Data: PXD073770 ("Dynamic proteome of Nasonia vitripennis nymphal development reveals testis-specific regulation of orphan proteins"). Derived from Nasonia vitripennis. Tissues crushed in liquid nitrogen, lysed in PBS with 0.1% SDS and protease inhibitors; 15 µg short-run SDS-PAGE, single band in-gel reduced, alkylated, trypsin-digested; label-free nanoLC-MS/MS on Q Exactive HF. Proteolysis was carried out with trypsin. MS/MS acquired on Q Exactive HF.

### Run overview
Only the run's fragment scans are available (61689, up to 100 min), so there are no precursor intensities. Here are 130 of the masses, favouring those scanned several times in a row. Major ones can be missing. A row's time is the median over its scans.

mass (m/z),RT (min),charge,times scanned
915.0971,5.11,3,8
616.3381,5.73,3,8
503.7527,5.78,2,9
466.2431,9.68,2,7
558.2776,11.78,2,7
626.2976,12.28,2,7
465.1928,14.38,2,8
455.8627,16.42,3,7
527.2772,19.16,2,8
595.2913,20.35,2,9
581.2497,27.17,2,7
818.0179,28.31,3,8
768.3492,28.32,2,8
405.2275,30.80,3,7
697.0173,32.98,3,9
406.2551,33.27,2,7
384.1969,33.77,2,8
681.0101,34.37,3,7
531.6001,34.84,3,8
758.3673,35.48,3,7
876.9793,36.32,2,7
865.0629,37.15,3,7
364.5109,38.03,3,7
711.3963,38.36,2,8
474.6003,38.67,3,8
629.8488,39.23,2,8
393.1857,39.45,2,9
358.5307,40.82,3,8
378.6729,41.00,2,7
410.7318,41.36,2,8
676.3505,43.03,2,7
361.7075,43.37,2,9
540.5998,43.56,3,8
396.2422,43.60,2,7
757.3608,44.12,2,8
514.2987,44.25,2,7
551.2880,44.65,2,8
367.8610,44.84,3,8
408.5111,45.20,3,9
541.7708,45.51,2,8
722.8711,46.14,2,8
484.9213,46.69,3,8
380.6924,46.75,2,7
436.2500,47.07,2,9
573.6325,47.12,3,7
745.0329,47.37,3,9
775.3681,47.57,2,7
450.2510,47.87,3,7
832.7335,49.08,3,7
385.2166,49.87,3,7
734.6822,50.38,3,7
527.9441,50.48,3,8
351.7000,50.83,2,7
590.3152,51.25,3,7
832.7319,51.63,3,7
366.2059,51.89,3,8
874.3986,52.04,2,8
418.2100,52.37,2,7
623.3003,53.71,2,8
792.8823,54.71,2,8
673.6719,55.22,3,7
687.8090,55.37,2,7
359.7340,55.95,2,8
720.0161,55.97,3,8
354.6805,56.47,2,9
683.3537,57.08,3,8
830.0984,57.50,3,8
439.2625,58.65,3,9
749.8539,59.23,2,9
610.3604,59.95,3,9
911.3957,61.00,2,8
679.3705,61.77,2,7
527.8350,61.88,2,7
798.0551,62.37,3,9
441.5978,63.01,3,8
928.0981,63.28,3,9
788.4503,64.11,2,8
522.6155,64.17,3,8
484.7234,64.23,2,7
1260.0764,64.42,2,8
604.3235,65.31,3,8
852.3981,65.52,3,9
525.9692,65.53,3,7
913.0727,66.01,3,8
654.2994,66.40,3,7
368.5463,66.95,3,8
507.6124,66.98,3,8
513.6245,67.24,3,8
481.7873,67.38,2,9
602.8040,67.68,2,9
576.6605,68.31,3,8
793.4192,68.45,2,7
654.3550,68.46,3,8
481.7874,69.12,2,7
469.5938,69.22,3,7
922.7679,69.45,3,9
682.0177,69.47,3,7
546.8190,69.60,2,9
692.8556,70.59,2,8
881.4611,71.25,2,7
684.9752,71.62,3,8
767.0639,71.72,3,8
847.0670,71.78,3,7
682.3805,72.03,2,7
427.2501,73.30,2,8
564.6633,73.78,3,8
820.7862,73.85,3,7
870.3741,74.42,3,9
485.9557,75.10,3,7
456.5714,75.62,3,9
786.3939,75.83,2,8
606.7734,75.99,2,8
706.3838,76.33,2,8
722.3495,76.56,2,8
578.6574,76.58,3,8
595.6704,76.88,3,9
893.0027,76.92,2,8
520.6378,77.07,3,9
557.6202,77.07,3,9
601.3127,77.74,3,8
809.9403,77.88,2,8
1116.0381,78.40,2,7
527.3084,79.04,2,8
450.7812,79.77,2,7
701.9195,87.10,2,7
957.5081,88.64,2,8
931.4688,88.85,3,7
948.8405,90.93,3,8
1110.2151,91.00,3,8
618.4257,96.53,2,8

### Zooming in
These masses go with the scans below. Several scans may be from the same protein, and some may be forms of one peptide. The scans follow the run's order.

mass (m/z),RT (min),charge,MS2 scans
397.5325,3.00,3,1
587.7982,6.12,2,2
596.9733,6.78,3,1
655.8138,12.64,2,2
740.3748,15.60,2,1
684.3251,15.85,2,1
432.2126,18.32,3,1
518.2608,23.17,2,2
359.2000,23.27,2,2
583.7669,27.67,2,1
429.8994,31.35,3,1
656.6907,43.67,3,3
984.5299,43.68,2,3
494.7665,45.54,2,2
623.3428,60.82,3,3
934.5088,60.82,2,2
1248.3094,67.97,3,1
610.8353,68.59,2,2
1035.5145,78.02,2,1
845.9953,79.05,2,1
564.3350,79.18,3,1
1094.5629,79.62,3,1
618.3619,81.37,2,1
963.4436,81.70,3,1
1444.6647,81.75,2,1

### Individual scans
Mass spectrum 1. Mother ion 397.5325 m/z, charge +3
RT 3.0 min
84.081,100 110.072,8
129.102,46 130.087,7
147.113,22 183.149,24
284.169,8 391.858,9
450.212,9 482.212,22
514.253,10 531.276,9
Plausible peptides:
1) KVTSDM[Oxidation]QTHK, probability 90%
From: Adenylyl cyclase-associated protein (A0A7M7QVC2)
Ion assignments: y1 (147.113); y2 (284.169); y8^2 (482.212); b5 (531.276); y1-H2O (129.102); y1-NH3 (130.087); y8-CH4SO^2 (450.212); b5-NH3 (514.253); precursor-NH3^3 (391.858); immonium K-NH3 (84.081); immonium H (110.072)

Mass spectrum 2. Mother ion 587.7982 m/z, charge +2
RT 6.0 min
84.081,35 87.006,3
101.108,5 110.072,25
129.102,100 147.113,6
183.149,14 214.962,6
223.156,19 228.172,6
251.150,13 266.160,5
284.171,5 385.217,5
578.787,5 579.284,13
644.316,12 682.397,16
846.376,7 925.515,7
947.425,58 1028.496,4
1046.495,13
Plausible peptides:
1) KVTSDMQTHK, probability 99%
From: Adenylyl cyclase-associated protein (A0A7M7QVC2)
Ion assignments: y1 (147.113); y2 (284.171); y3 (385.217); y5 (644.316); y7 (846.376); y8 (947.425); y9 (1046.495); b2 (228.172); b9 (1028.496); y1-H2O (129.102); y2-H2O (266.160); a1 (101.108); precursor-H2O^2 (578.787); precursor-NH3^2 (579.284); immonium K-NH3 (84.081); immonium H (110.072)

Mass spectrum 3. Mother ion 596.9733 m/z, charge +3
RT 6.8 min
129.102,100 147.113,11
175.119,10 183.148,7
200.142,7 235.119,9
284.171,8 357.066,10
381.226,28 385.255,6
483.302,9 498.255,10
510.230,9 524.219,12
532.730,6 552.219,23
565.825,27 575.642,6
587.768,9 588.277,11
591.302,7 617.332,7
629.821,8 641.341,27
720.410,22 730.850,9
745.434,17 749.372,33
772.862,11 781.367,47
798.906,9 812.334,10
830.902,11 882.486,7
Against scan 1, this peptide measures about 598.32 Da heavier. Moved by the same mass, divided by the ion's charge: that scan's y1 to 745.434 (y6 here), y2 to 882.486 (y7 here), y8^2 to 781.367 (y13^2 here).
Plausible peptides:
1) KVTSDM[Oxidation]QTHKNTNLR, probability 99%
From: Adenylyl cyclase-associated protein (A0A7M7QVC2)
Ion assignments: y1 (175.119); y5 (617.332); y6 (745.434); y7 (882.486); y10^2 (629.821); y12^2 (730.850); y13^2 (781.367); y14^2 (830.902); y13-CH4SO^2 (749.372); y13-NH3^2 (772.862); b14-H2O^2 (798.906); precursor-CH4SO^3 (575.642); precursor-NH3^3 (591.302)

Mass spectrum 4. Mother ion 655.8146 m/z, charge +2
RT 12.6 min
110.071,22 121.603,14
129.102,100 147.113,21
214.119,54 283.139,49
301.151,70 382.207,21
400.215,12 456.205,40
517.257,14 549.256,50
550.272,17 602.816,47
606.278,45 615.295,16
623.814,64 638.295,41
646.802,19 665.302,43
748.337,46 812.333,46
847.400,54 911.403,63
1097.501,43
Plausible peptides:
1) VNSVVM[Oxidation]DSC[Carbamidomethyl]RK, probability 99%
From: Adenylyl cyclase-associated protein (A0A7M7QVC2)
Ion assignments: y1 (147.113); y4 (550.272); y5 (665.302); y6 (812.333); y7 (911.403); y7^2 (456.205); y9 (1097.501); y9^2 (549.256); y10^2 (606.278); b2 (214.119); b3 (301.151); b4 (400.215); y1-H2O (129.102); y6-CH4SO (748.337); y9-CH4SO^2 (517.257); b3-H2O (283.139); b4-H2O (382.207); precursor-CH4SO^2 (623.814); precursor-H2O^2 (646.802)

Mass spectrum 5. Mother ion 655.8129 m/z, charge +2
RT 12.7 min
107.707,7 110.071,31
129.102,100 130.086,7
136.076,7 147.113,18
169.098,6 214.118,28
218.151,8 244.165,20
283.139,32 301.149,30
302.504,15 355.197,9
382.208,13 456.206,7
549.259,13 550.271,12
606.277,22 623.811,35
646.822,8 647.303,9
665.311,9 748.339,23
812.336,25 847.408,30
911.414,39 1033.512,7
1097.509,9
The same precursor as scan 4 and at about the same time. Shared peaks include scan 4's y4, y5, y6, y7, y7^2, y9, y9^2 and y10^2.
Plausible peptides:
1) VNSVVM[Oxidation]DSC[Carbamidomethyl]RK, probability 99%
From: Adenylyl cyclase-associated protein (A0A7M7QVC2)
Ion assignments: y1 (147.113); y4 (550.271); y5 (665.311); y6 (812.336); y7 (911.414); y7^2 (456.206); y9 (1097.509); y9^2 (549.259); y10^2 (606.277); b2 (214.118); b3 (301.149); y1-H2O (129.102); y1-NH3 (130.086); y6-CH4SO (748.339); y7-CH4SO (847.408); y9-CH4SO (1033.512); b3-H2O (283.139); b4-H2O (382.208); precursor-CH4SO^2 (623.811); precursor-NH3^2 (647.303)

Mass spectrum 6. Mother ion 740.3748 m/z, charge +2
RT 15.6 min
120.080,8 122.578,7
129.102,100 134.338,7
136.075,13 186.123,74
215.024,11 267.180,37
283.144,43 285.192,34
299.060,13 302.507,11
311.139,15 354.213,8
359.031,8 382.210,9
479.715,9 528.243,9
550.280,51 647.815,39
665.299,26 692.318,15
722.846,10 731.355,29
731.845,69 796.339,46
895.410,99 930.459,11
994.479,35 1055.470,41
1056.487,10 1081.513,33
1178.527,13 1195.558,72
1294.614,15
Plausible peptides:
1) GKVNSVVMDSC[Carbamidomethyl]RK, probability 99%
From: Adenylyl cyclase-associated protein (A0A7M7QVC2)
Ion assignments: y4 (550.280); y5 (665.299); y6 (796.339); y7 (895.410); y8 (994.479); y9 (1081.513); y10 (1195.558); y11 (1294.614); y11^2 (647.815); b2 (186.123); b3 (285.192); b9 (930.459); y1-H2O (129.102); y10-NH3 (1178.527); b3-H2O (267.180); b4-NH3 (382.210); precursor-H2O^2 (731.355)

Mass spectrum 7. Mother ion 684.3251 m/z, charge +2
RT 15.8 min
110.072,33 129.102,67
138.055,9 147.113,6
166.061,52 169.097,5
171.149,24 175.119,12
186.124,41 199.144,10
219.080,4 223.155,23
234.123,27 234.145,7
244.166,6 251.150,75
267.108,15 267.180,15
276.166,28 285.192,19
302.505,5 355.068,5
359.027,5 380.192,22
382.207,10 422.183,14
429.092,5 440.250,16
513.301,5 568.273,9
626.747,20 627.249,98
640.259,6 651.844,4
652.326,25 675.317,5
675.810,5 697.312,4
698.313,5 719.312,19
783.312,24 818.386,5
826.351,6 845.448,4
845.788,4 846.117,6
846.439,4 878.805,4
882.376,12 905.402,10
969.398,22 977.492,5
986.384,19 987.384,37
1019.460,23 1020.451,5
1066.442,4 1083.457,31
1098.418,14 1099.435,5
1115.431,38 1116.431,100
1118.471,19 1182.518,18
Compared with scan 6, the neutral mass is about 112.10 Da lighter. The peaks in common include scan 6's b2 and b3. Shifted by that mass: that scan's y7 to 783.312 (y6 here), y8 to 882.376 (y7 here), y10 to 1083.457 (y9 here), y11 to 1182.518 (y10 here).
Plausible peptides:
1) GKVNSVVM[Oxidation]DSC[Carbamidomethyl]R, probability 99%
From: Adenylyl cyclase-associated protein (A0A7M7QVC2)
Ion assignments: y1 (175.119); y3 (422.183); y6 (783.312); y7 (882.376); y9 (1083.457); y10 (1182.518); b2 (186.124); b3 (285.192); y6-CH4SO (719.312); y7-CH4SO (818.386); y9-CH4SO (1019.460); b2-NH3 (169.097); b3-H2O (267.180); b4-NH3 (382.207); precursor-CH4SO^2 (652.326); precursor-H2O^2 (675.317); precursor-NH3^2 (675.810)
Further peaks fit a co-eluting peptide: IHEC[Carbamidomethyl]EEYETR (2+), giving b2 (251.150); y2 (276.166); b3 (380.192); y4 (568.273); y5 (697.312); y7 (986.384); y8 (1115.431)

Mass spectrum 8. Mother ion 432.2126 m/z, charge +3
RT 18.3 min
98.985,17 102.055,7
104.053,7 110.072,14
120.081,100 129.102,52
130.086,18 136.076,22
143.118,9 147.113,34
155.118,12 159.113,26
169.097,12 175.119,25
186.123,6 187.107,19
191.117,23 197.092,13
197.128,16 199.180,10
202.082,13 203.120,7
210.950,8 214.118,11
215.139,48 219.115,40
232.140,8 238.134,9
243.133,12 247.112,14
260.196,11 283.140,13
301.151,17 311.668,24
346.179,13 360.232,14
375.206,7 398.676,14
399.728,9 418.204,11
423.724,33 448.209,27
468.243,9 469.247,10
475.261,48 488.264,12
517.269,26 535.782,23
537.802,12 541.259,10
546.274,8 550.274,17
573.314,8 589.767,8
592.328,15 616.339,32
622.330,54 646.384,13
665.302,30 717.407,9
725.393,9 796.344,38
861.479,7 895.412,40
Relative to scan 5, this peptide measures about 16.00 Da lighter. The peaks in common include that scan's b2, b3, y1, y4 and y5. Moved by the same mass, divided by the ion's charge: that scan's y6 to 796.344, y7 to 895.412, y7^2 to 448.209, y9^2 to 541.259.
Plausible peptides:
1) VNSVVMDSC[Carbamidomethyl]RK, probability 99%
From: Adenylyl cyclase-associated protein (A0A7M7QVC2)
Ion assignments: y1 (147.113); y4 (550.274); y5 (665.302); y6 (796.344); y6^2 (398.676); y7 (895.412); y7^2 (448.209); y9^2 (541.259); b2 (214.118); b3 (301.151); y1-H2O (129.102); y1-NH3 (130.086); y10-NH3^2 (589.767); b2-NH3 (197.092); b3-H2O (283.140); a2 (186.123); immonium M (104.053)
Further peaks fit a co-eluting peptide: M[Oxidation]VVVGEGR (2+), giving y1 (175.119); y2 (232.140); b2 (247.112); b3 (346.179); y4 (418.204); y5 (517.269); y6 (616.339)

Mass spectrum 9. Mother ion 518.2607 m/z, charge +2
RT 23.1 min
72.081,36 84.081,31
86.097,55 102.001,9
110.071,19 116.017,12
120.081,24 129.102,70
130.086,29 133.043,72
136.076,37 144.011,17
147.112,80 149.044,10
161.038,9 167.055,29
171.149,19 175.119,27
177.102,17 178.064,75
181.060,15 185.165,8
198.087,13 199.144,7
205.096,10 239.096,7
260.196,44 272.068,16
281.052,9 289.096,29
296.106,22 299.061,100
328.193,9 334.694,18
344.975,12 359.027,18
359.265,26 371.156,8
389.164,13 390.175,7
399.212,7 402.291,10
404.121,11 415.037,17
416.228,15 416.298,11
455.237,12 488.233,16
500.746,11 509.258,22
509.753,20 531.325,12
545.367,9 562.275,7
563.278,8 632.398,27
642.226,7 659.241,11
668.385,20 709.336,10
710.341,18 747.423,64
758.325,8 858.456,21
Plausible peptides:
1) C[Carbamidomethyl]QDSSVVIK, probability 99%
From: Adenylyl cyclase-associated protein (A0A7M7QVC2)
Ion assignments: y1 (147.112); y2 (260.196); y3 (359.265); y5 (545.367); y6 (632.398); y7 (747.423); b2 (289.096); b3 (404.121); y1-H2O (129.102); y1-NH3 (130.086); y8-NH3 (858.456); b2-NH3 (272.068); b6-H2O (659.241); a1 (133.043); precursor-H2O^2 (509.258); int VV-CO (171.149); int VV (199.144); int DSSV (389.164); immonium V (72.081); immonium K-NH3 (84.081); immonium L/I (86.097)

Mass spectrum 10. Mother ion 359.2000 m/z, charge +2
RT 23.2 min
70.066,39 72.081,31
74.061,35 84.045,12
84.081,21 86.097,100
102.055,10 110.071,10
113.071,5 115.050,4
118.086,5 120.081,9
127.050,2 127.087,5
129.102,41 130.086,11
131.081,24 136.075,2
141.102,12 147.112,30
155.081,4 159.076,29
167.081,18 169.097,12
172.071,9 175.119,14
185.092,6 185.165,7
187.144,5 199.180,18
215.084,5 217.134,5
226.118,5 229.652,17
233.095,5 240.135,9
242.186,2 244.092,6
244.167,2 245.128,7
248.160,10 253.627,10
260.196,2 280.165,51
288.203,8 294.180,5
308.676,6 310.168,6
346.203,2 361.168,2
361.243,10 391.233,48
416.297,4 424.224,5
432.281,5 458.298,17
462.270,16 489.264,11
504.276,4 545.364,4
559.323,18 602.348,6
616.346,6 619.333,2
Plausible peptides:
1) TGPAPFK, probability 99%
From: Adenylyl cyclase-associated protein (A0A7M7QVC2)
Ion assignments: y1 (147.112); y2 (294.180); y3 (391.233); y4 (462.270); y5 (559.323); y5^2 (280.165); y6 (616.346); y6^2 (308.676); b2 (159.076); y1-H2O (129.102); y1-NH3 (130.086); a1 (74.061); a2 (131.081); int GPA (226.118); immonium P (70.066); immonium K-NH3 (84.081); immonium F (120.081)

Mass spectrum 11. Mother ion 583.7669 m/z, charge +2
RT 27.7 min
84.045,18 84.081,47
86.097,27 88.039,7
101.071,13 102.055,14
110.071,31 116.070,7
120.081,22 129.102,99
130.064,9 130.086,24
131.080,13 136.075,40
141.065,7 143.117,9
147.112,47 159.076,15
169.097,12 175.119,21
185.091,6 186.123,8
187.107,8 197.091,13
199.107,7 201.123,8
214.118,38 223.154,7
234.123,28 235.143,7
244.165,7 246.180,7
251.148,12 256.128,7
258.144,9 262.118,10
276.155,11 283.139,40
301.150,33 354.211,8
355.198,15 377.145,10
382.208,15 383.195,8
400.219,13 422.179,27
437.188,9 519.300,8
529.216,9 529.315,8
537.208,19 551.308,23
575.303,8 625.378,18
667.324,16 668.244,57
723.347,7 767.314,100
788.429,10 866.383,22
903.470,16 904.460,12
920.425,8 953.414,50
Relative to scan 8, this peptide measures about 128.10 Da lighter. Recurring here: scan 8's b2 and b3. Shifted by that mass: that scan's y4 to 422.179 (y3 here), y5 to 537.208 (y4 here), y6 to 668.244 (y5 here), y7 to 767.314 (y6 here).
Plausible peptides:
1) VNSVVMDSC[Carbamidomethyl]R, probability 99%
From: Adenylyl cyclase-associated protein (A0A7M7QVC2)
Ion assignments: y1 (175.119); y3 (422.179); y4 (537.208); y5 (668.244); y6 (767.314); y7 (866.383); y8 (953.414); b2 (214.118); b3 (301.150); b4 (400.219); b2-NH3 (197.091); b3-H2O (283.139); b4-H2O (382.208); b4-NH3 (383.195); a2 (186.123); immonium D (88.039)

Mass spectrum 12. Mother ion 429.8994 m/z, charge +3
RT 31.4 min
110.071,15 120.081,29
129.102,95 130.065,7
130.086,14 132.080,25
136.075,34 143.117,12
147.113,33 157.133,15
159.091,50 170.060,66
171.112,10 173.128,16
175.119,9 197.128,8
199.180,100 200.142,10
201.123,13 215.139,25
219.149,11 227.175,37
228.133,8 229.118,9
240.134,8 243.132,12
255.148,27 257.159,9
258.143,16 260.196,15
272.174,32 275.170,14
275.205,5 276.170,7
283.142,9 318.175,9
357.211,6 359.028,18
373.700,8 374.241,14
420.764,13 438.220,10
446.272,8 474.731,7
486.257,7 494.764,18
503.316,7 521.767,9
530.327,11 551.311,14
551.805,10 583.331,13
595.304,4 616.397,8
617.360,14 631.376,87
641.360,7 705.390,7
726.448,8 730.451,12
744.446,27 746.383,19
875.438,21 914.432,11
Plausible peptides:
1) WLIEYHKGNK, probability 99%
From: Adenylyl cyclase-associated protein (A0A7M7QVC2)
Ion assignments: y1 (147.113); y3 (318.175); y4 (446.272); y5 (583.331); y6^2 (373.700); y7 (875.438); y7^2 (438.220); y8^2 (494.764); y9^2 (551.311); y1-H2O (129.102); y1-NH3 (130.086); a2 (272.174); immonium H (110.071); immonium Y (136.075); immonium W (159.091)

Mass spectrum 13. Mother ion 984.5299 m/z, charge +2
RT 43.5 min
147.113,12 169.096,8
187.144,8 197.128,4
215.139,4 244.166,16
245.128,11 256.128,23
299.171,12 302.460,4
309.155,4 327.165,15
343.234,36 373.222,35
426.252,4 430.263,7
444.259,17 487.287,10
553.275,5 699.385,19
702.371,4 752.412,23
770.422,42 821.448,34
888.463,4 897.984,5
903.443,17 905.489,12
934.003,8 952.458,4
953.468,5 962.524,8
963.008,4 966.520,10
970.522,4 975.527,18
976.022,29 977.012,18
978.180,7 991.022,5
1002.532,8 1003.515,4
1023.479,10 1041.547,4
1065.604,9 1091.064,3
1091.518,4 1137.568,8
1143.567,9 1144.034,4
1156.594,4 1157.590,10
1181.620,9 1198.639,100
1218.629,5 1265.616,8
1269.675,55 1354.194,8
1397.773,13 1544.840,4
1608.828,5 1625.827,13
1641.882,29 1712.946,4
Compared with scan 10, the neutral mass is about 1250.66 Da heavier. The peaks in common include scan 10's y1. Shifted by that mass, divided by the ion's charge: scan 10's y2 to 1544.840 (y15 here), y3 to 1641.882 (y16 here), y4 to 1712.946 (y17 here), y5^2 to 905.489 (y18^2 here), y6^2 to 934.003 (y19^2 here).
Plausible peptides:
1) TGPAPFKAPVVSNNTGSPVK, probability 99%
From: Adenylyl cyclase-associated protein (A0A7M7QVC2)
Ion assignments: y1 (147.113); y3 (343.234); y4 (430.263); y5 (487.287); y7 (702.371); y9 (903.443); y10 (1002.532); y12 (1198.639); y13 (1269.675); y14 (1397.773); y15 (1544.840); y16 (1641.882); y16^2 (821.448); y17 (1712.946); y18^2 (905.489); y19^2 (934.003); b3 (256.128); b4 (327.165); b7 (699.385); b8 (770.422); b11 (1065.604); b17 (1625.827); y12-NH3 (1181.620); b4-H2O (309.155); b6-H2O (553.275); b8-H2O (752.412); a4 (299.171); precursor-H2O^2 (975.527); precursor-NH3^2 (976.022); int PA (169.096); int PV (197.128); int PF (245.128); int PFK (373.222); int APFK (444.259)

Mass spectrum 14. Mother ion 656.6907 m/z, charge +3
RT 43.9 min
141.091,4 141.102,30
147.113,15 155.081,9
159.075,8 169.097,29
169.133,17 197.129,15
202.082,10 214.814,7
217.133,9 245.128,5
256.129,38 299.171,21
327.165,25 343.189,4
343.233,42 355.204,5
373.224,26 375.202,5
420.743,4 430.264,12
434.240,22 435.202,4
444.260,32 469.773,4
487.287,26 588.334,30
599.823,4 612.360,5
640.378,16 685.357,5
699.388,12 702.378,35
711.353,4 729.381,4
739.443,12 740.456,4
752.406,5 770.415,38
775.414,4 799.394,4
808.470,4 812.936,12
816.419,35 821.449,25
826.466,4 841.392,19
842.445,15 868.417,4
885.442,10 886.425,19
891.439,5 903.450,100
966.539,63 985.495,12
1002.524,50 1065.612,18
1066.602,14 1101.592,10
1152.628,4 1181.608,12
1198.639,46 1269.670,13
Same neutral mass as scan 13, in a different charge state and at about the same time. The peaks in common include that scan's y4, y5, y7, y9, y10, y12, y13 and y16^2.
Plausible peptides:
1) TGPAPFKAPVVSNNTGSPVK, probability 99%
From: Adenylyl cyclase-associated protein (A0A7M7QVC2)
Ion assignments: y1 (147.113); y3 (343.233); y4 (430.264); y5 (487.287); y6 (588.334); y7 (702.378); y8 (816.419); y9 (903.450); y10 (1002.524); y11 (1101.592); y12 (1198.639); y12^2 (599.823); y13 (1269.670); y16^2 (821.449); b2 (159.075); b3 (256.129); b4 (327.165); b8 (770.415); b9^2 (434.240); b10 (966.539); b11 (1065.612); y8-NH3 (799.394); y9-H2O (885.442); y9-NH3 (886.425); y10-NH3 (985.495); y12-NH3 (1181.608); y16-NH3^2 (812.936); b8-H2O (752.406); a4 (299.171); int PA-CO (141.102); int GP (155.081); int PA (169.097); int PV-CO (169.133); int PV (197.129); int SN (202.082); int PF-CO (217.133); int PF (245.128); int PFK (373.224); int APFK (444.260); int PFKAPV (640.378)

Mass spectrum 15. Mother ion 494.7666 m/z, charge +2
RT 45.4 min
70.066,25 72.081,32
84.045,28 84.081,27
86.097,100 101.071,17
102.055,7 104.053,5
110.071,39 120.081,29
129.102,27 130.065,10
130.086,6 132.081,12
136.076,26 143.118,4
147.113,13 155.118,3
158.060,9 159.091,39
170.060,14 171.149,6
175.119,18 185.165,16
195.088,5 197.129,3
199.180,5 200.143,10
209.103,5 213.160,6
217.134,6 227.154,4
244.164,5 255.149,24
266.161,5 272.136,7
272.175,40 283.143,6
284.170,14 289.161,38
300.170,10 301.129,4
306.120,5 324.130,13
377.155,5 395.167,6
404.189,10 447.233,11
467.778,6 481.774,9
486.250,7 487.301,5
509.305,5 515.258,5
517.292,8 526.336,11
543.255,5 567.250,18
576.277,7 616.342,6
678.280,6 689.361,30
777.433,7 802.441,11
Compared with scan 12, the neutral mass is about 299.16 Da lighter. Recurring here: that scan's y1. Shifted by that mass: that scan's y5 to 284.170 (y2 here), y7 to 576.277 (y4 here).
Plausible peptides:
1) WLIEYHK, probability 99%
From: Adenylyl cyclase-associated protein (A0A7M7QVC2)
Ion assignments: y1 (147.113); y2 (284.170); y3 (447.233); y4 (576.277); y5 (689.361); y6 (802.441); b2 (300.170); y1-H2O (129.102); y1-NH3 (130.086); y2-H2O (266.161); a2 (272.175); precursor-NH3^2 (486.250); int IEYH (543.255); immonium E-H2O (84.045); immonium K-NH3 (84.081); immonium L/I (86.097); immonium E (102.055); immonium H (110.071); immonium Y (136.076); immonium W (159.091)

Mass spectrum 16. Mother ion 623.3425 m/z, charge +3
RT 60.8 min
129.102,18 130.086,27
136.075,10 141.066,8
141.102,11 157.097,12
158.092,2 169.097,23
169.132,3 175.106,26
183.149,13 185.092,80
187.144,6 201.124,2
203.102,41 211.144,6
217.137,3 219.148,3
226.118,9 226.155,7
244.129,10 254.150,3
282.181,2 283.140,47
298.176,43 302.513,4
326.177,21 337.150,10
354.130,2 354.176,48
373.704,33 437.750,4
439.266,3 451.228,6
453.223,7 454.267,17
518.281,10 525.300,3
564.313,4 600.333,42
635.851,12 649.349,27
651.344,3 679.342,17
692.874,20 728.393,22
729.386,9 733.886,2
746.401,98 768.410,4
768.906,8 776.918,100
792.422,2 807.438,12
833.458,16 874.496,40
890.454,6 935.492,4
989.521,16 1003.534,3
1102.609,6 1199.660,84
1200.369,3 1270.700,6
Plausible peptides:
1) TTLPANAPIDKPPVFMR, probability 99%
From: Adenylyl cyclase-associated protein (A0A7M7QVC2)
Ion assignments: y3 (453.223); y5 (649.349); y6 (746.401); y6^2 (373.704); y7 (874.496); y7^2 (437.750); y8 (989.521); y9 (1102.609); y10 (1199.660); y10^2 (600.333); y11 (1270.700); y11^2 (635.851); y12^2 (692.874); y13^2 (728.393); y14^2 (776.918); y14^3 (518.281); y15^2 (833.458); b2 (203.102); y1-NH3 (158.092); y14-NH3^2 (768.410); b2-H2O (185.092); b3-H2O (298.176); b7-H2O (651.344); a2 (175.106); int PA-CO (141.102); int PA (169.097); int LP-CO (183.149); int LP (211.144); int KP (226.155); int DK (244.129); int LPA (282.181); int PAN (283.140); int PANA (354.176); int PANAP (451.228); int PIDK (454.267); int PANAPI (564.313)

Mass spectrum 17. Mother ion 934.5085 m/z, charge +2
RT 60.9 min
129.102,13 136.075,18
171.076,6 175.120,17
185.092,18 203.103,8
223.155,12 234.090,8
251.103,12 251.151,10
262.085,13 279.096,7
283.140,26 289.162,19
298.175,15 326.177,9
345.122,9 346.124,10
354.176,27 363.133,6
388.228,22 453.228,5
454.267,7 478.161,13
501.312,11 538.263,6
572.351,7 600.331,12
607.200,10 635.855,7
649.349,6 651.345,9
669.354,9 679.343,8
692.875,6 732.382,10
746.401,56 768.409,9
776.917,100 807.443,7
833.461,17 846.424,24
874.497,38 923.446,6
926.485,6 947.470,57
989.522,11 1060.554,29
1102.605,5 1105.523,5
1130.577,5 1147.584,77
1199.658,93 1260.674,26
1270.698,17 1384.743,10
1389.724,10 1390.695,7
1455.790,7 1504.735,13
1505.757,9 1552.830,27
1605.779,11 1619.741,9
Same neutral mass as scan 16, in a different charge state and at about the same time. Recurring here: that scan's y9, y10, y10^2, y11, y11^2, y12^2, y14^2 and y15^2.
Plausible peptides:
1) TTLPANAPIDKPPVFMR, probability 99%
From: Adenylyl cyclase-associated protein (A0A7M7QVC2)
Ion assignments: y1 (175.120); y3 (453.228); y5 (649.349); y6 (746.401); y7 (874.497); y8 (989.522); y9 (1102.605); y10 (1199.658); y10^2 (600.331); y11 (1270.698); y11^2 (635.855); y12 (1384.743); y12^2 (692.875); y13 (1455.790); y14 (1552.830); y14^2 (776.917); y15^2 (833.461); b2 (203.103); b7 (669.354); y14-NH3^2 (768.409); b2-H2O (185.092); b3-H2O (298.175); b7-H2O (651.345); int PAN (283.140); int PANA (354.176); int PIDK (454.267)

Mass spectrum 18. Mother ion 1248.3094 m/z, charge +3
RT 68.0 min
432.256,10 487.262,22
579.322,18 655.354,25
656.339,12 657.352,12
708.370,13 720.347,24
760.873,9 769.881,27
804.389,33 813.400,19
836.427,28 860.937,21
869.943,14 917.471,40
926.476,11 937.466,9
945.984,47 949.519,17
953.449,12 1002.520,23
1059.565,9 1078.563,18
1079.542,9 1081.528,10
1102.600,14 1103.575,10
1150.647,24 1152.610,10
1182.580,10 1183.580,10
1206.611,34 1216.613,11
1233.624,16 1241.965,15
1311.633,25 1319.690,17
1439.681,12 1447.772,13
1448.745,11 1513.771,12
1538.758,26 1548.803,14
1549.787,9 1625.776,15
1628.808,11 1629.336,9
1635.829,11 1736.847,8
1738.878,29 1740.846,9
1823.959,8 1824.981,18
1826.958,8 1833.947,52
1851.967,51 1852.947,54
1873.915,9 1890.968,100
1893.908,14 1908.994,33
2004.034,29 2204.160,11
Plausible peptides:
1) TAASRPAPSNQTEQVSLLGPTSTQIQEIQEFREK with an M+1 precursor, probability 99%
From: Adenylyl cyclase-associated protein (A0A7M7QVC2)
Ion assignments: y3 (432.256); y4 (579.322); y5 (708.370); y6 (836.427); y7 (949.519); y8 (1078.563); y9 (1206.611); y10 (1319.690); y11 (1447.772); y12 (1548.803); y13 (1635.829); y14 (1736.847); y15 (1833.947); y15^2 (917.471); y16 (1890.968); y16^2 (945.984); y17 (2004.034); y17^2 (1002.520); y19 (2204.160); y19^2 (1102.600); b5 (487.262); b7 (655.354); b11 (1081.528); b12 (1182.580); b13 (1311.633); b14 (1439.681); b14^2 (720.347); b15 (1538.758); b15^2 (769.881); b16 (1625.776); b16^2 (813.400); b17 (1738.878); b17^2 (869.943); b18 (1851.967); b18^2 (926.476); b19 (1908.994); y16-NH3 (1873.915); y16-NH3^2 (937.466); b15-H2O^2 (760.873); b16-H2O^2 (804.389); b17-H2O^2 (860.937); a18 (1823.959); precursor-H2O^3 (1241.965); b12+i (1183.580)

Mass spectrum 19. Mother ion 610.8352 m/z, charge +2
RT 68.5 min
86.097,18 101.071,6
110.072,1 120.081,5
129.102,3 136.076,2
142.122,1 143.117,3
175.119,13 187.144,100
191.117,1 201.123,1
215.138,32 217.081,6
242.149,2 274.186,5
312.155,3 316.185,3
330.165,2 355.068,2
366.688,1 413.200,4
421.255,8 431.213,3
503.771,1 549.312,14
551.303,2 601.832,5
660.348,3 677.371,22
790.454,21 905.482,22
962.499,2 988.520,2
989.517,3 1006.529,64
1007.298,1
Plausible peptides:
1) TLTDLQQFVR, probability 99%
From: Adenylyl cyclase-associated protein (A0A7M7QVC2)
Ion assignments: y1 (175.119); y2 (274.186); y3 (421.255); y4 (549.312); y5 (677.371); y6 (790.454); y7 (905.482); y8 (1006.529); y8^2 (503.771); b2 (215.138); b3 (316.185); b4 (431.213); y5-NH3 (660.348); y8-H2O (988.520); y9-H2O^2 (551.303); b4-H2O (413.200); a2 (187.144); precursor-H2O^2 (601.832); int TD (217.081); int LQ (242.149); int LTD-H2O (312.155); int LTD (330.165); immonium L/I (86.097); immonium Q (101.071); immonium F (120.081)

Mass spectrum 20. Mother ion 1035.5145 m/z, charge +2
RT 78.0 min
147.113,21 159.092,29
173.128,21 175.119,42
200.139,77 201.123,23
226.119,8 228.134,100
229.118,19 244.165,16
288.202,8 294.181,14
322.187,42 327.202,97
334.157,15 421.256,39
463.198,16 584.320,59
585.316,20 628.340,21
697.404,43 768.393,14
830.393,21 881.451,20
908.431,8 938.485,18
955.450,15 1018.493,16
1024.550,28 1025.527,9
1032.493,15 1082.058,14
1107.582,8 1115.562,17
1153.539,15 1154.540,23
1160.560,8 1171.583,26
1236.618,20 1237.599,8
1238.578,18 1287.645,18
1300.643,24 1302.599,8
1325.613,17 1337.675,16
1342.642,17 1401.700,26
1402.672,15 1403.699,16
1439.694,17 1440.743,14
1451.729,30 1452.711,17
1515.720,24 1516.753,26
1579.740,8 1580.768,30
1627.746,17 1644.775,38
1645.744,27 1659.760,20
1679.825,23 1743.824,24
Plausible peptides:
1) NIVVENTEM[Oxidation]NNVIYVFR, probability 90%
From: Adenylyl cyclase-associated protein (A0A7M7QVC2)
Ion assignments: y1 (175.119); y2 (322.187); y3 (421.256); y4 (584.320); y5 (697.404); y8 (1024.550); y9 (1171.583); y10 (1300.643); y11 (1401.700); y12 (1515.720); y13 (1644.775); y14 (1743.824); b2 (228.134); b3 (327.202); y12-CH4SO (1451.729); y13-CH4SO (1580.768); y13-NH3 (1627.746); b8-H2O (881.451); a2 (200.139); int VE-CO (201.123); int VE (229.118)

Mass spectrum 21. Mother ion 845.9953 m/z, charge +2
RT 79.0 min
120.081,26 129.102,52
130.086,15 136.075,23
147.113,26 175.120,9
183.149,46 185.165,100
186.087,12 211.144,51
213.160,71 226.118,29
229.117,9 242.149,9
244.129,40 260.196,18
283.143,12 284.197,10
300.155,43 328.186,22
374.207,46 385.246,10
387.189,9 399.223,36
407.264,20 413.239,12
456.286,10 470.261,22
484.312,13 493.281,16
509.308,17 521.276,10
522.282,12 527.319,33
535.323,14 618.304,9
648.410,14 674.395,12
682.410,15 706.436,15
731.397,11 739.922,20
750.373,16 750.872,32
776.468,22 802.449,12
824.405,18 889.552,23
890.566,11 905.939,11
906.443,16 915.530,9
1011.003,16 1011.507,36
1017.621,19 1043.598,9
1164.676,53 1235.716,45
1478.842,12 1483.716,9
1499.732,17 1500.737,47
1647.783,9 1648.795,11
Plausible peptides:
1) LVDKAFQIQLQFLK, probability 99%
From: Adenylyl cyclase-associated protein (A0A7M7QVC2)
Ion assignments: y1 (147.113); y2 (260.196); y3 (407.264); y4 (535.323); y5 (648.410); y6 (776.468); y7 (889.552); y8 (1017.621); y8^2 (509.308); y9 (1164.676); y10 (1235.716); y11^2 (682.410); y12 (1478.842); y12^2 (739.922); b2 (213.160); b3 (328.186); b4 (456.286); b5 (527.319); b6 (674.395); b7 (802.449); b8 (915.530); b9 (1043.598); y1-H2O (129.102); y1-NH3 (130.086); a2 (185.165); int QI (242.149); int DK (244.129); immonium F (120.081)
Further peaks fit a co-eluting peptide: VLADLPIYFPDENGQKLNVEEK (3+), giving b3 (284.197); b4 (399.223); y6 (731.397); y13 (1499.732)

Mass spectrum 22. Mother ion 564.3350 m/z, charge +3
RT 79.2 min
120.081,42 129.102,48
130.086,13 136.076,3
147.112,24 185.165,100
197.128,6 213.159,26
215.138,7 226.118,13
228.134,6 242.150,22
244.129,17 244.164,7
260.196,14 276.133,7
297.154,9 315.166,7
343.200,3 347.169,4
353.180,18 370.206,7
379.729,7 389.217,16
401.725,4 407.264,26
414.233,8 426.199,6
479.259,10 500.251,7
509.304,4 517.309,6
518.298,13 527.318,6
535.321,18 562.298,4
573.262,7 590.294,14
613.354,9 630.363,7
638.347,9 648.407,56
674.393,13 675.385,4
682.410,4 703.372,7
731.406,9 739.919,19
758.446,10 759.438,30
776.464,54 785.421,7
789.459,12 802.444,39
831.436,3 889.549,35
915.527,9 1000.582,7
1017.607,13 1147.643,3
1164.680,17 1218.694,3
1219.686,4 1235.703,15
The same neutral mass as scan 21, in a different charge state and at about the same time. Shared peaks include that scan's y6, y7, y8, y8^2, y9, y10, y11^2 and y12^2.
Plausible peptides:
1) LVDKAFQIQLQFLK, probability 99%
From: Adenylyl cyclase-associated protein (A0A7M7QVC2)
Ion assignments: y1 (147.112); y2 (260.196); y3 (407.264); y4 (535.321); y5 (648.407); y6 (776.464); y7 (889.549); y8 (1017.607); y8^2 (509.304); y9 (1164.680); y10 (1235.703); y11^2 (682.410); y12^2 (739.919); y13^2 (789.459); b2 (213.159); b5 (527.318); b7 (802.444); b7^2 (401.725); b8 (915.527); y1-H2O (129.102); y1-NH3 (130.086); y4-H2O (517.309); y4-NH3 (518.298); y6-NH3 (759.438); y8-NH3 (1000.582); y9-NH3 (1147.643); y10-NH3 (1218.694); y12-NH3^2 (731.406); b7-NH3 (785.421); a2 (185.165); int QI (242.150); int DK (244.129); int FQ (276.133); int DKA (315.166); int VDK (343.200); int AFQ (347.169); int QIQ (370.206); int FQI (389.217); int VDKA (414.233); immonium F (120.081)

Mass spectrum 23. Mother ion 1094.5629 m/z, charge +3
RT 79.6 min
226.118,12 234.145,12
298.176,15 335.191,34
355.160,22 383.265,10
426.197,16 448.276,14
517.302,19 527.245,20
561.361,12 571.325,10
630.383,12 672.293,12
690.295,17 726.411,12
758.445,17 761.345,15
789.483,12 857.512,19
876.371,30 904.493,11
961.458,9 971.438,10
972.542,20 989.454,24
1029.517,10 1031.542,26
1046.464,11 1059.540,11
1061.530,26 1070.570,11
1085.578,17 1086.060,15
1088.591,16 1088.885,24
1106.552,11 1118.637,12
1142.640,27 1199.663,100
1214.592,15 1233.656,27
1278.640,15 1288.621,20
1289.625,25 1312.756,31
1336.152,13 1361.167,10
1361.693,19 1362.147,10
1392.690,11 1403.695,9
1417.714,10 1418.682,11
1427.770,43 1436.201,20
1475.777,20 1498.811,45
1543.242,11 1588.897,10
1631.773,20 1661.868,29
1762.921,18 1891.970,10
Plausible peptides:
1) VPTISIDKTDGC[Carbamidomethyl]QMFLNKDTLDVELITSK, probability 99%
From: Adenylyl cyclase-associated protein (A0A7M7QVC2)
Ion assignments: y2 (234.145); y3 (335.191); y4 (448.276); y5 (561.361); y7 (789.483); y8 (904.493); y10 (1118.637); y11 (1233.656); y13 (1475.777); y14 (1588.897); y19^2 (1106.552); y21^2 (1214.592); y22^2 (1278.640); y23^2 (1336.152); y24^2 (1392.690); y25^2 (1436.201); b3 (298.176); b7 (726.411); b10 (1070.570); b24^2 (1361.167); b25^2 (1417.714); precursor-NH3^3 (1088.885)
Further peaks fit a co-eluting peptide: APQETYADIGGLDVQIQEIK (2+), giving b4 (426.197); y4 (517.302); b5 (527.245); y5 (630.383); y6 (758.445); b7 (761.345); y7 (857.512); b8 (876.371); y8 (972.542); b9 (989.454); y10 (1142.640); y11 (1199.663); y12 (1312.756); y13 (1427.770); y14 (1498.811); y15 (1661.868); y16 (1762.921); y17 (1891.970)

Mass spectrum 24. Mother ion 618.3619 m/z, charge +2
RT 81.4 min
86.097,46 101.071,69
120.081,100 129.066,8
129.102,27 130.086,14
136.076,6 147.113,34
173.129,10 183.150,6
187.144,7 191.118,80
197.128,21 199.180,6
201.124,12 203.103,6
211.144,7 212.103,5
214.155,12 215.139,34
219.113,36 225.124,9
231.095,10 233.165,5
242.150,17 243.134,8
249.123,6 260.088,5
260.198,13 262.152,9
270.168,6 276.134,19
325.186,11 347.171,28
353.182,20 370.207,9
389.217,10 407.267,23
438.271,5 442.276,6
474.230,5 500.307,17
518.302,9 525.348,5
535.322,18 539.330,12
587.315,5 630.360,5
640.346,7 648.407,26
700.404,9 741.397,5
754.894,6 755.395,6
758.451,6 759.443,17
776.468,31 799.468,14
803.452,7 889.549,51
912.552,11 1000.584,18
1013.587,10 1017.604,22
Compared with scan 21, the neutral mass is about 455.27 Da lighter. The peaks in common include scan 21's y1, y2, y3, y4, y5, y6, y7 and y8.
Plausible peptides:
1) AFQIQLQFLK, probability 99%
From: Adenylyl cyclase-associated protein (A0A7M7QVC2)
Ion assignments: y1 (147.113); y2 (260.198); y3 (407.267); y4 (535.322); y5 (648.407); y6 (776.468); y7 (889.549); y8 (1017.604); b2 (219.113); b3 (347.171); y1-H2O (129.102); y1-NH3 (130.086); y4-NH3 (518.302); y6-NH3 (759.443); y8-NH3 (1000.584); a2 (191.118); int QI-CO (214.155); int QI (242.150); int FQ (276.134); int QIQ (370.207); int FQI (389.217); immonium L/I (86.097); immonium Q (101.071); immonium F (120.081)
Further peaks fit a co-eluting peptide: NPLLVLLPDSR (2+), giving b2 (212.103); y2 (262.152); b3 (325.186); b4 (438.271); y4 (474.230); y5 (587.315); y7 (799.468); y8 (912.552)

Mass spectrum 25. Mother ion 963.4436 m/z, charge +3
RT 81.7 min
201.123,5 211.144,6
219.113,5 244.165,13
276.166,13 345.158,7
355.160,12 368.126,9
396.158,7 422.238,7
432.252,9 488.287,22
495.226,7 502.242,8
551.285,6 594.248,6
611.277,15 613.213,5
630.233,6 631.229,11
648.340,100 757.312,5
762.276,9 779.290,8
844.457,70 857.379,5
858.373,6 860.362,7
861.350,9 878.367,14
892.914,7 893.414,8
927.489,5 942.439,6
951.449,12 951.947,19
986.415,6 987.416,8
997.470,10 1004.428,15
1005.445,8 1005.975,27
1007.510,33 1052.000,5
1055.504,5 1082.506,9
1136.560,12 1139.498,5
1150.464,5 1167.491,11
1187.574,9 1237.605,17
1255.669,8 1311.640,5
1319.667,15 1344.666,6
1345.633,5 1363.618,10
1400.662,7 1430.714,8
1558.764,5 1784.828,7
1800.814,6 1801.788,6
Plausible peptides:
1) SSEMNVMVPIGNNDYTEYPVPEQFK, probability 90%
From: Adenylyl cyclase-associated protein (A0A7M7QVC2)
Ion assignments: y3 (422.238); y4 (551.285); y5 (648.340); y7 (844.457); y8 (1007.510); y9 (1136.560); y10 (1237.605); y11 (1400.662); y15 (1800.814); y17^2 (1005.975); y18^2 (1055.504); b8 (878.367); y17-NH3^2 (997.470); b6-NH3 (631.229); b7-NH3 (762.276); b8-H2O (860.362); b8-NH3 (861.350); int PI (211.144); int MNV (345.158); int PEQ (355.160); int PIGNND (611.277)

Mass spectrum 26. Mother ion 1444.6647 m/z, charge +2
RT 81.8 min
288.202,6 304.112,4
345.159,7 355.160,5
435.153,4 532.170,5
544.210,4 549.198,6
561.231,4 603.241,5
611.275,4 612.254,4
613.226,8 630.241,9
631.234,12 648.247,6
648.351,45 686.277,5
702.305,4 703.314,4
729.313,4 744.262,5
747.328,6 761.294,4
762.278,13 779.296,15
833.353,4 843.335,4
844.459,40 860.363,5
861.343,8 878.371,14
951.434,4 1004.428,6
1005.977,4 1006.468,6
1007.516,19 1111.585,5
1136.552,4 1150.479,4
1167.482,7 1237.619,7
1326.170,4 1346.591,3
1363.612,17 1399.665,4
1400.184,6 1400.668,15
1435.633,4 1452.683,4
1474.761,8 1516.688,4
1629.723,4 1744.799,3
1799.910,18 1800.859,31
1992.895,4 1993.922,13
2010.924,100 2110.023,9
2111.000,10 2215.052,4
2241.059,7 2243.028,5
The same neutral mass as scan 25, at another charge and at about the same time. Shared peaks include scan 25's b8, y7, y8, y9, y10, y11 and y17^2.
Plausible peptides:
1) SSEMNVMVPIGNNDYTEYPVPEQFK, probability 99%
From: Adenylyl cyclase-associated protein (A0A7M7QVC2)
Ion assignments: y7 (844.459); y8 (1007.516); y9 (1136.552); y10 (1237.619); y11 (1400.668); y13 (1629.723); y17 (2010.924); y17^2 (1005.977); y18 (2110.023); y19 (2241.059); b3 (304.112); b4 (435.153); b5 (549.198); b7 (779.296); b8 (878.371); y17-H2O (1992.895); y17-NH3 (1993.922); b5-NH3 (532.170); b6-NH3 (631.234); b7-H2O (761.294); b7-NH3 (762.278); b8-H2O (860.363); b8-NH3 (861.343); precursor-H2O^2 (1435.633); int MNV (345.159); int PEQ (355.160); int PIGNND (611.275)

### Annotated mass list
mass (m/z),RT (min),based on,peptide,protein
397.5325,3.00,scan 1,KVTSDM[Oxidation]QTHK,Adenylyl cyclase-associated protein (A0A7M7QVC2)
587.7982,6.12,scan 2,KVTSDMQTHK,Adenylyl cyclase-associated protein (A0A7M7QVC2)
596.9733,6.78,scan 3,KVTSDM[Oxidation]QTHKNTNLR,Adenylyl cyclase-associated protein (A0A7M7QVC2)
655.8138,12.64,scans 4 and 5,VNSVVM[Oxidation]DSC[Carbamidomethyl]RK,Adenylyl cyclase-associated protein (A0A7M7QVC2)
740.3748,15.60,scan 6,GKVNSVVMDSC[Carbamidomethyl]RK,Adenylyl cyclase-associated protein (A0A7M7QVC2)
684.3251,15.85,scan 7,GKVNSVVM[Oxidation]DSC[Carbamidomethyl]R,Adenylyl cyclase-associated protein (A0A7M7QVC2)
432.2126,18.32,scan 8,VNSVVMDSC[Carbamidomethyl]RK,Adenylyl cyclase-associated protein (A0A7M7QVC2)
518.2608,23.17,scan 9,C[Carbamidomethyl]QDSSVVIK,Adenylyl cyclase-associated protein (A0A7M7QVC2)
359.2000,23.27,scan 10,TGPAPFK,Adenylyl cyclase-associated protein (A0A7M7QVC2)
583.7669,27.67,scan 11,VNSVVMDSC[Carbamidomethyl]R,Adenylyl cyclase-associated protein (A0A7M7QVC2)
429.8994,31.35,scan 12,WLIEYHKGNK,Adenylyl cyclase-associated protein (A0A7M7QVC2)
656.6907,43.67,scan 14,TGPAPFKAPVVSNNTGSPVK,Adenylyl cyclase-associated protein (A0A7M7QVC2)
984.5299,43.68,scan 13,TGPAPFKAPVVSNNTGSPVK,Adenylyl cyclase-associated protein (A0A7M7QVC2)
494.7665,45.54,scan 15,WLIEYHK,Adenylyl cyclase-associated protein (A0A7M7QVC2)
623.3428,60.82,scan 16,TTLPANAPIDKPPVFMR,Adenylyl cyclase-associated protein (A0A7M7QVC2)
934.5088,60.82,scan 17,TTLPANAPIDKPPVFMR,Adenylyl cyclase-associated protein (A0A7M7QVC2)
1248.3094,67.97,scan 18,TAASRPAPSNQTEQVSLLGPTSTQIQEIQEFREK with an M+1 precursor,Adenylyl cyclase-associated protein (A0A7M7QVC2)
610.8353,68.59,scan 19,TLTDLQQFVR,Adenylyl cyclase-associated protein (A0A7M7QVC2)
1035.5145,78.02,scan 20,NIVVENTEM[Oxidation]NNVIYVFR,Adenylyl cyclase-associated protein (A0A7M7QVC2)
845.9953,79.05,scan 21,LVDKAFQIQLQFLK,Adenylyl cyclase-associated protein (A0A7M7QVC2)
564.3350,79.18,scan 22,LVDKAFQIQLQFLK,Adenylyl cyclase-associated protein (A0A7M7QVC2)
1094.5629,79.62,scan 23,VPTISIDKTDGC[Carbamidomethyl]QMFLNKDTLDVELITSK,Adenylyl cyclase-associated protein (A0A7M7QVC2)
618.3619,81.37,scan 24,AFQIQLQFLK,Adenylyl cyclase-associated protein (A0A7M7QVC2)
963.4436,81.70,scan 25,SSEMNVMVPIGNNDYTEYPVPEQFK,Adenylyl cyclase-associated protein (A0A7M7QVC2)
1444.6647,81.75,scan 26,SSEMNVMVPIGNNDYTEYPVPEQFK,Adenylyl cyclase-associated protein (A0A7M7QVC2)

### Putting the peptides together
- Scans 1, 2, 3, 4, 5, 6, 7, 8, 9, 10, 11, 12, 13, 14, 15, 16, 17, 18, 19, 20, 21, 22, 23, 24, 25 and 26: 19 peptides of Adenylyl cyclase-associated protein (A0A7M7QVC2). These scans cover residues 742-789, 857-866, 927-978, 983-1031 and 1059-1112 of its 1129 residues.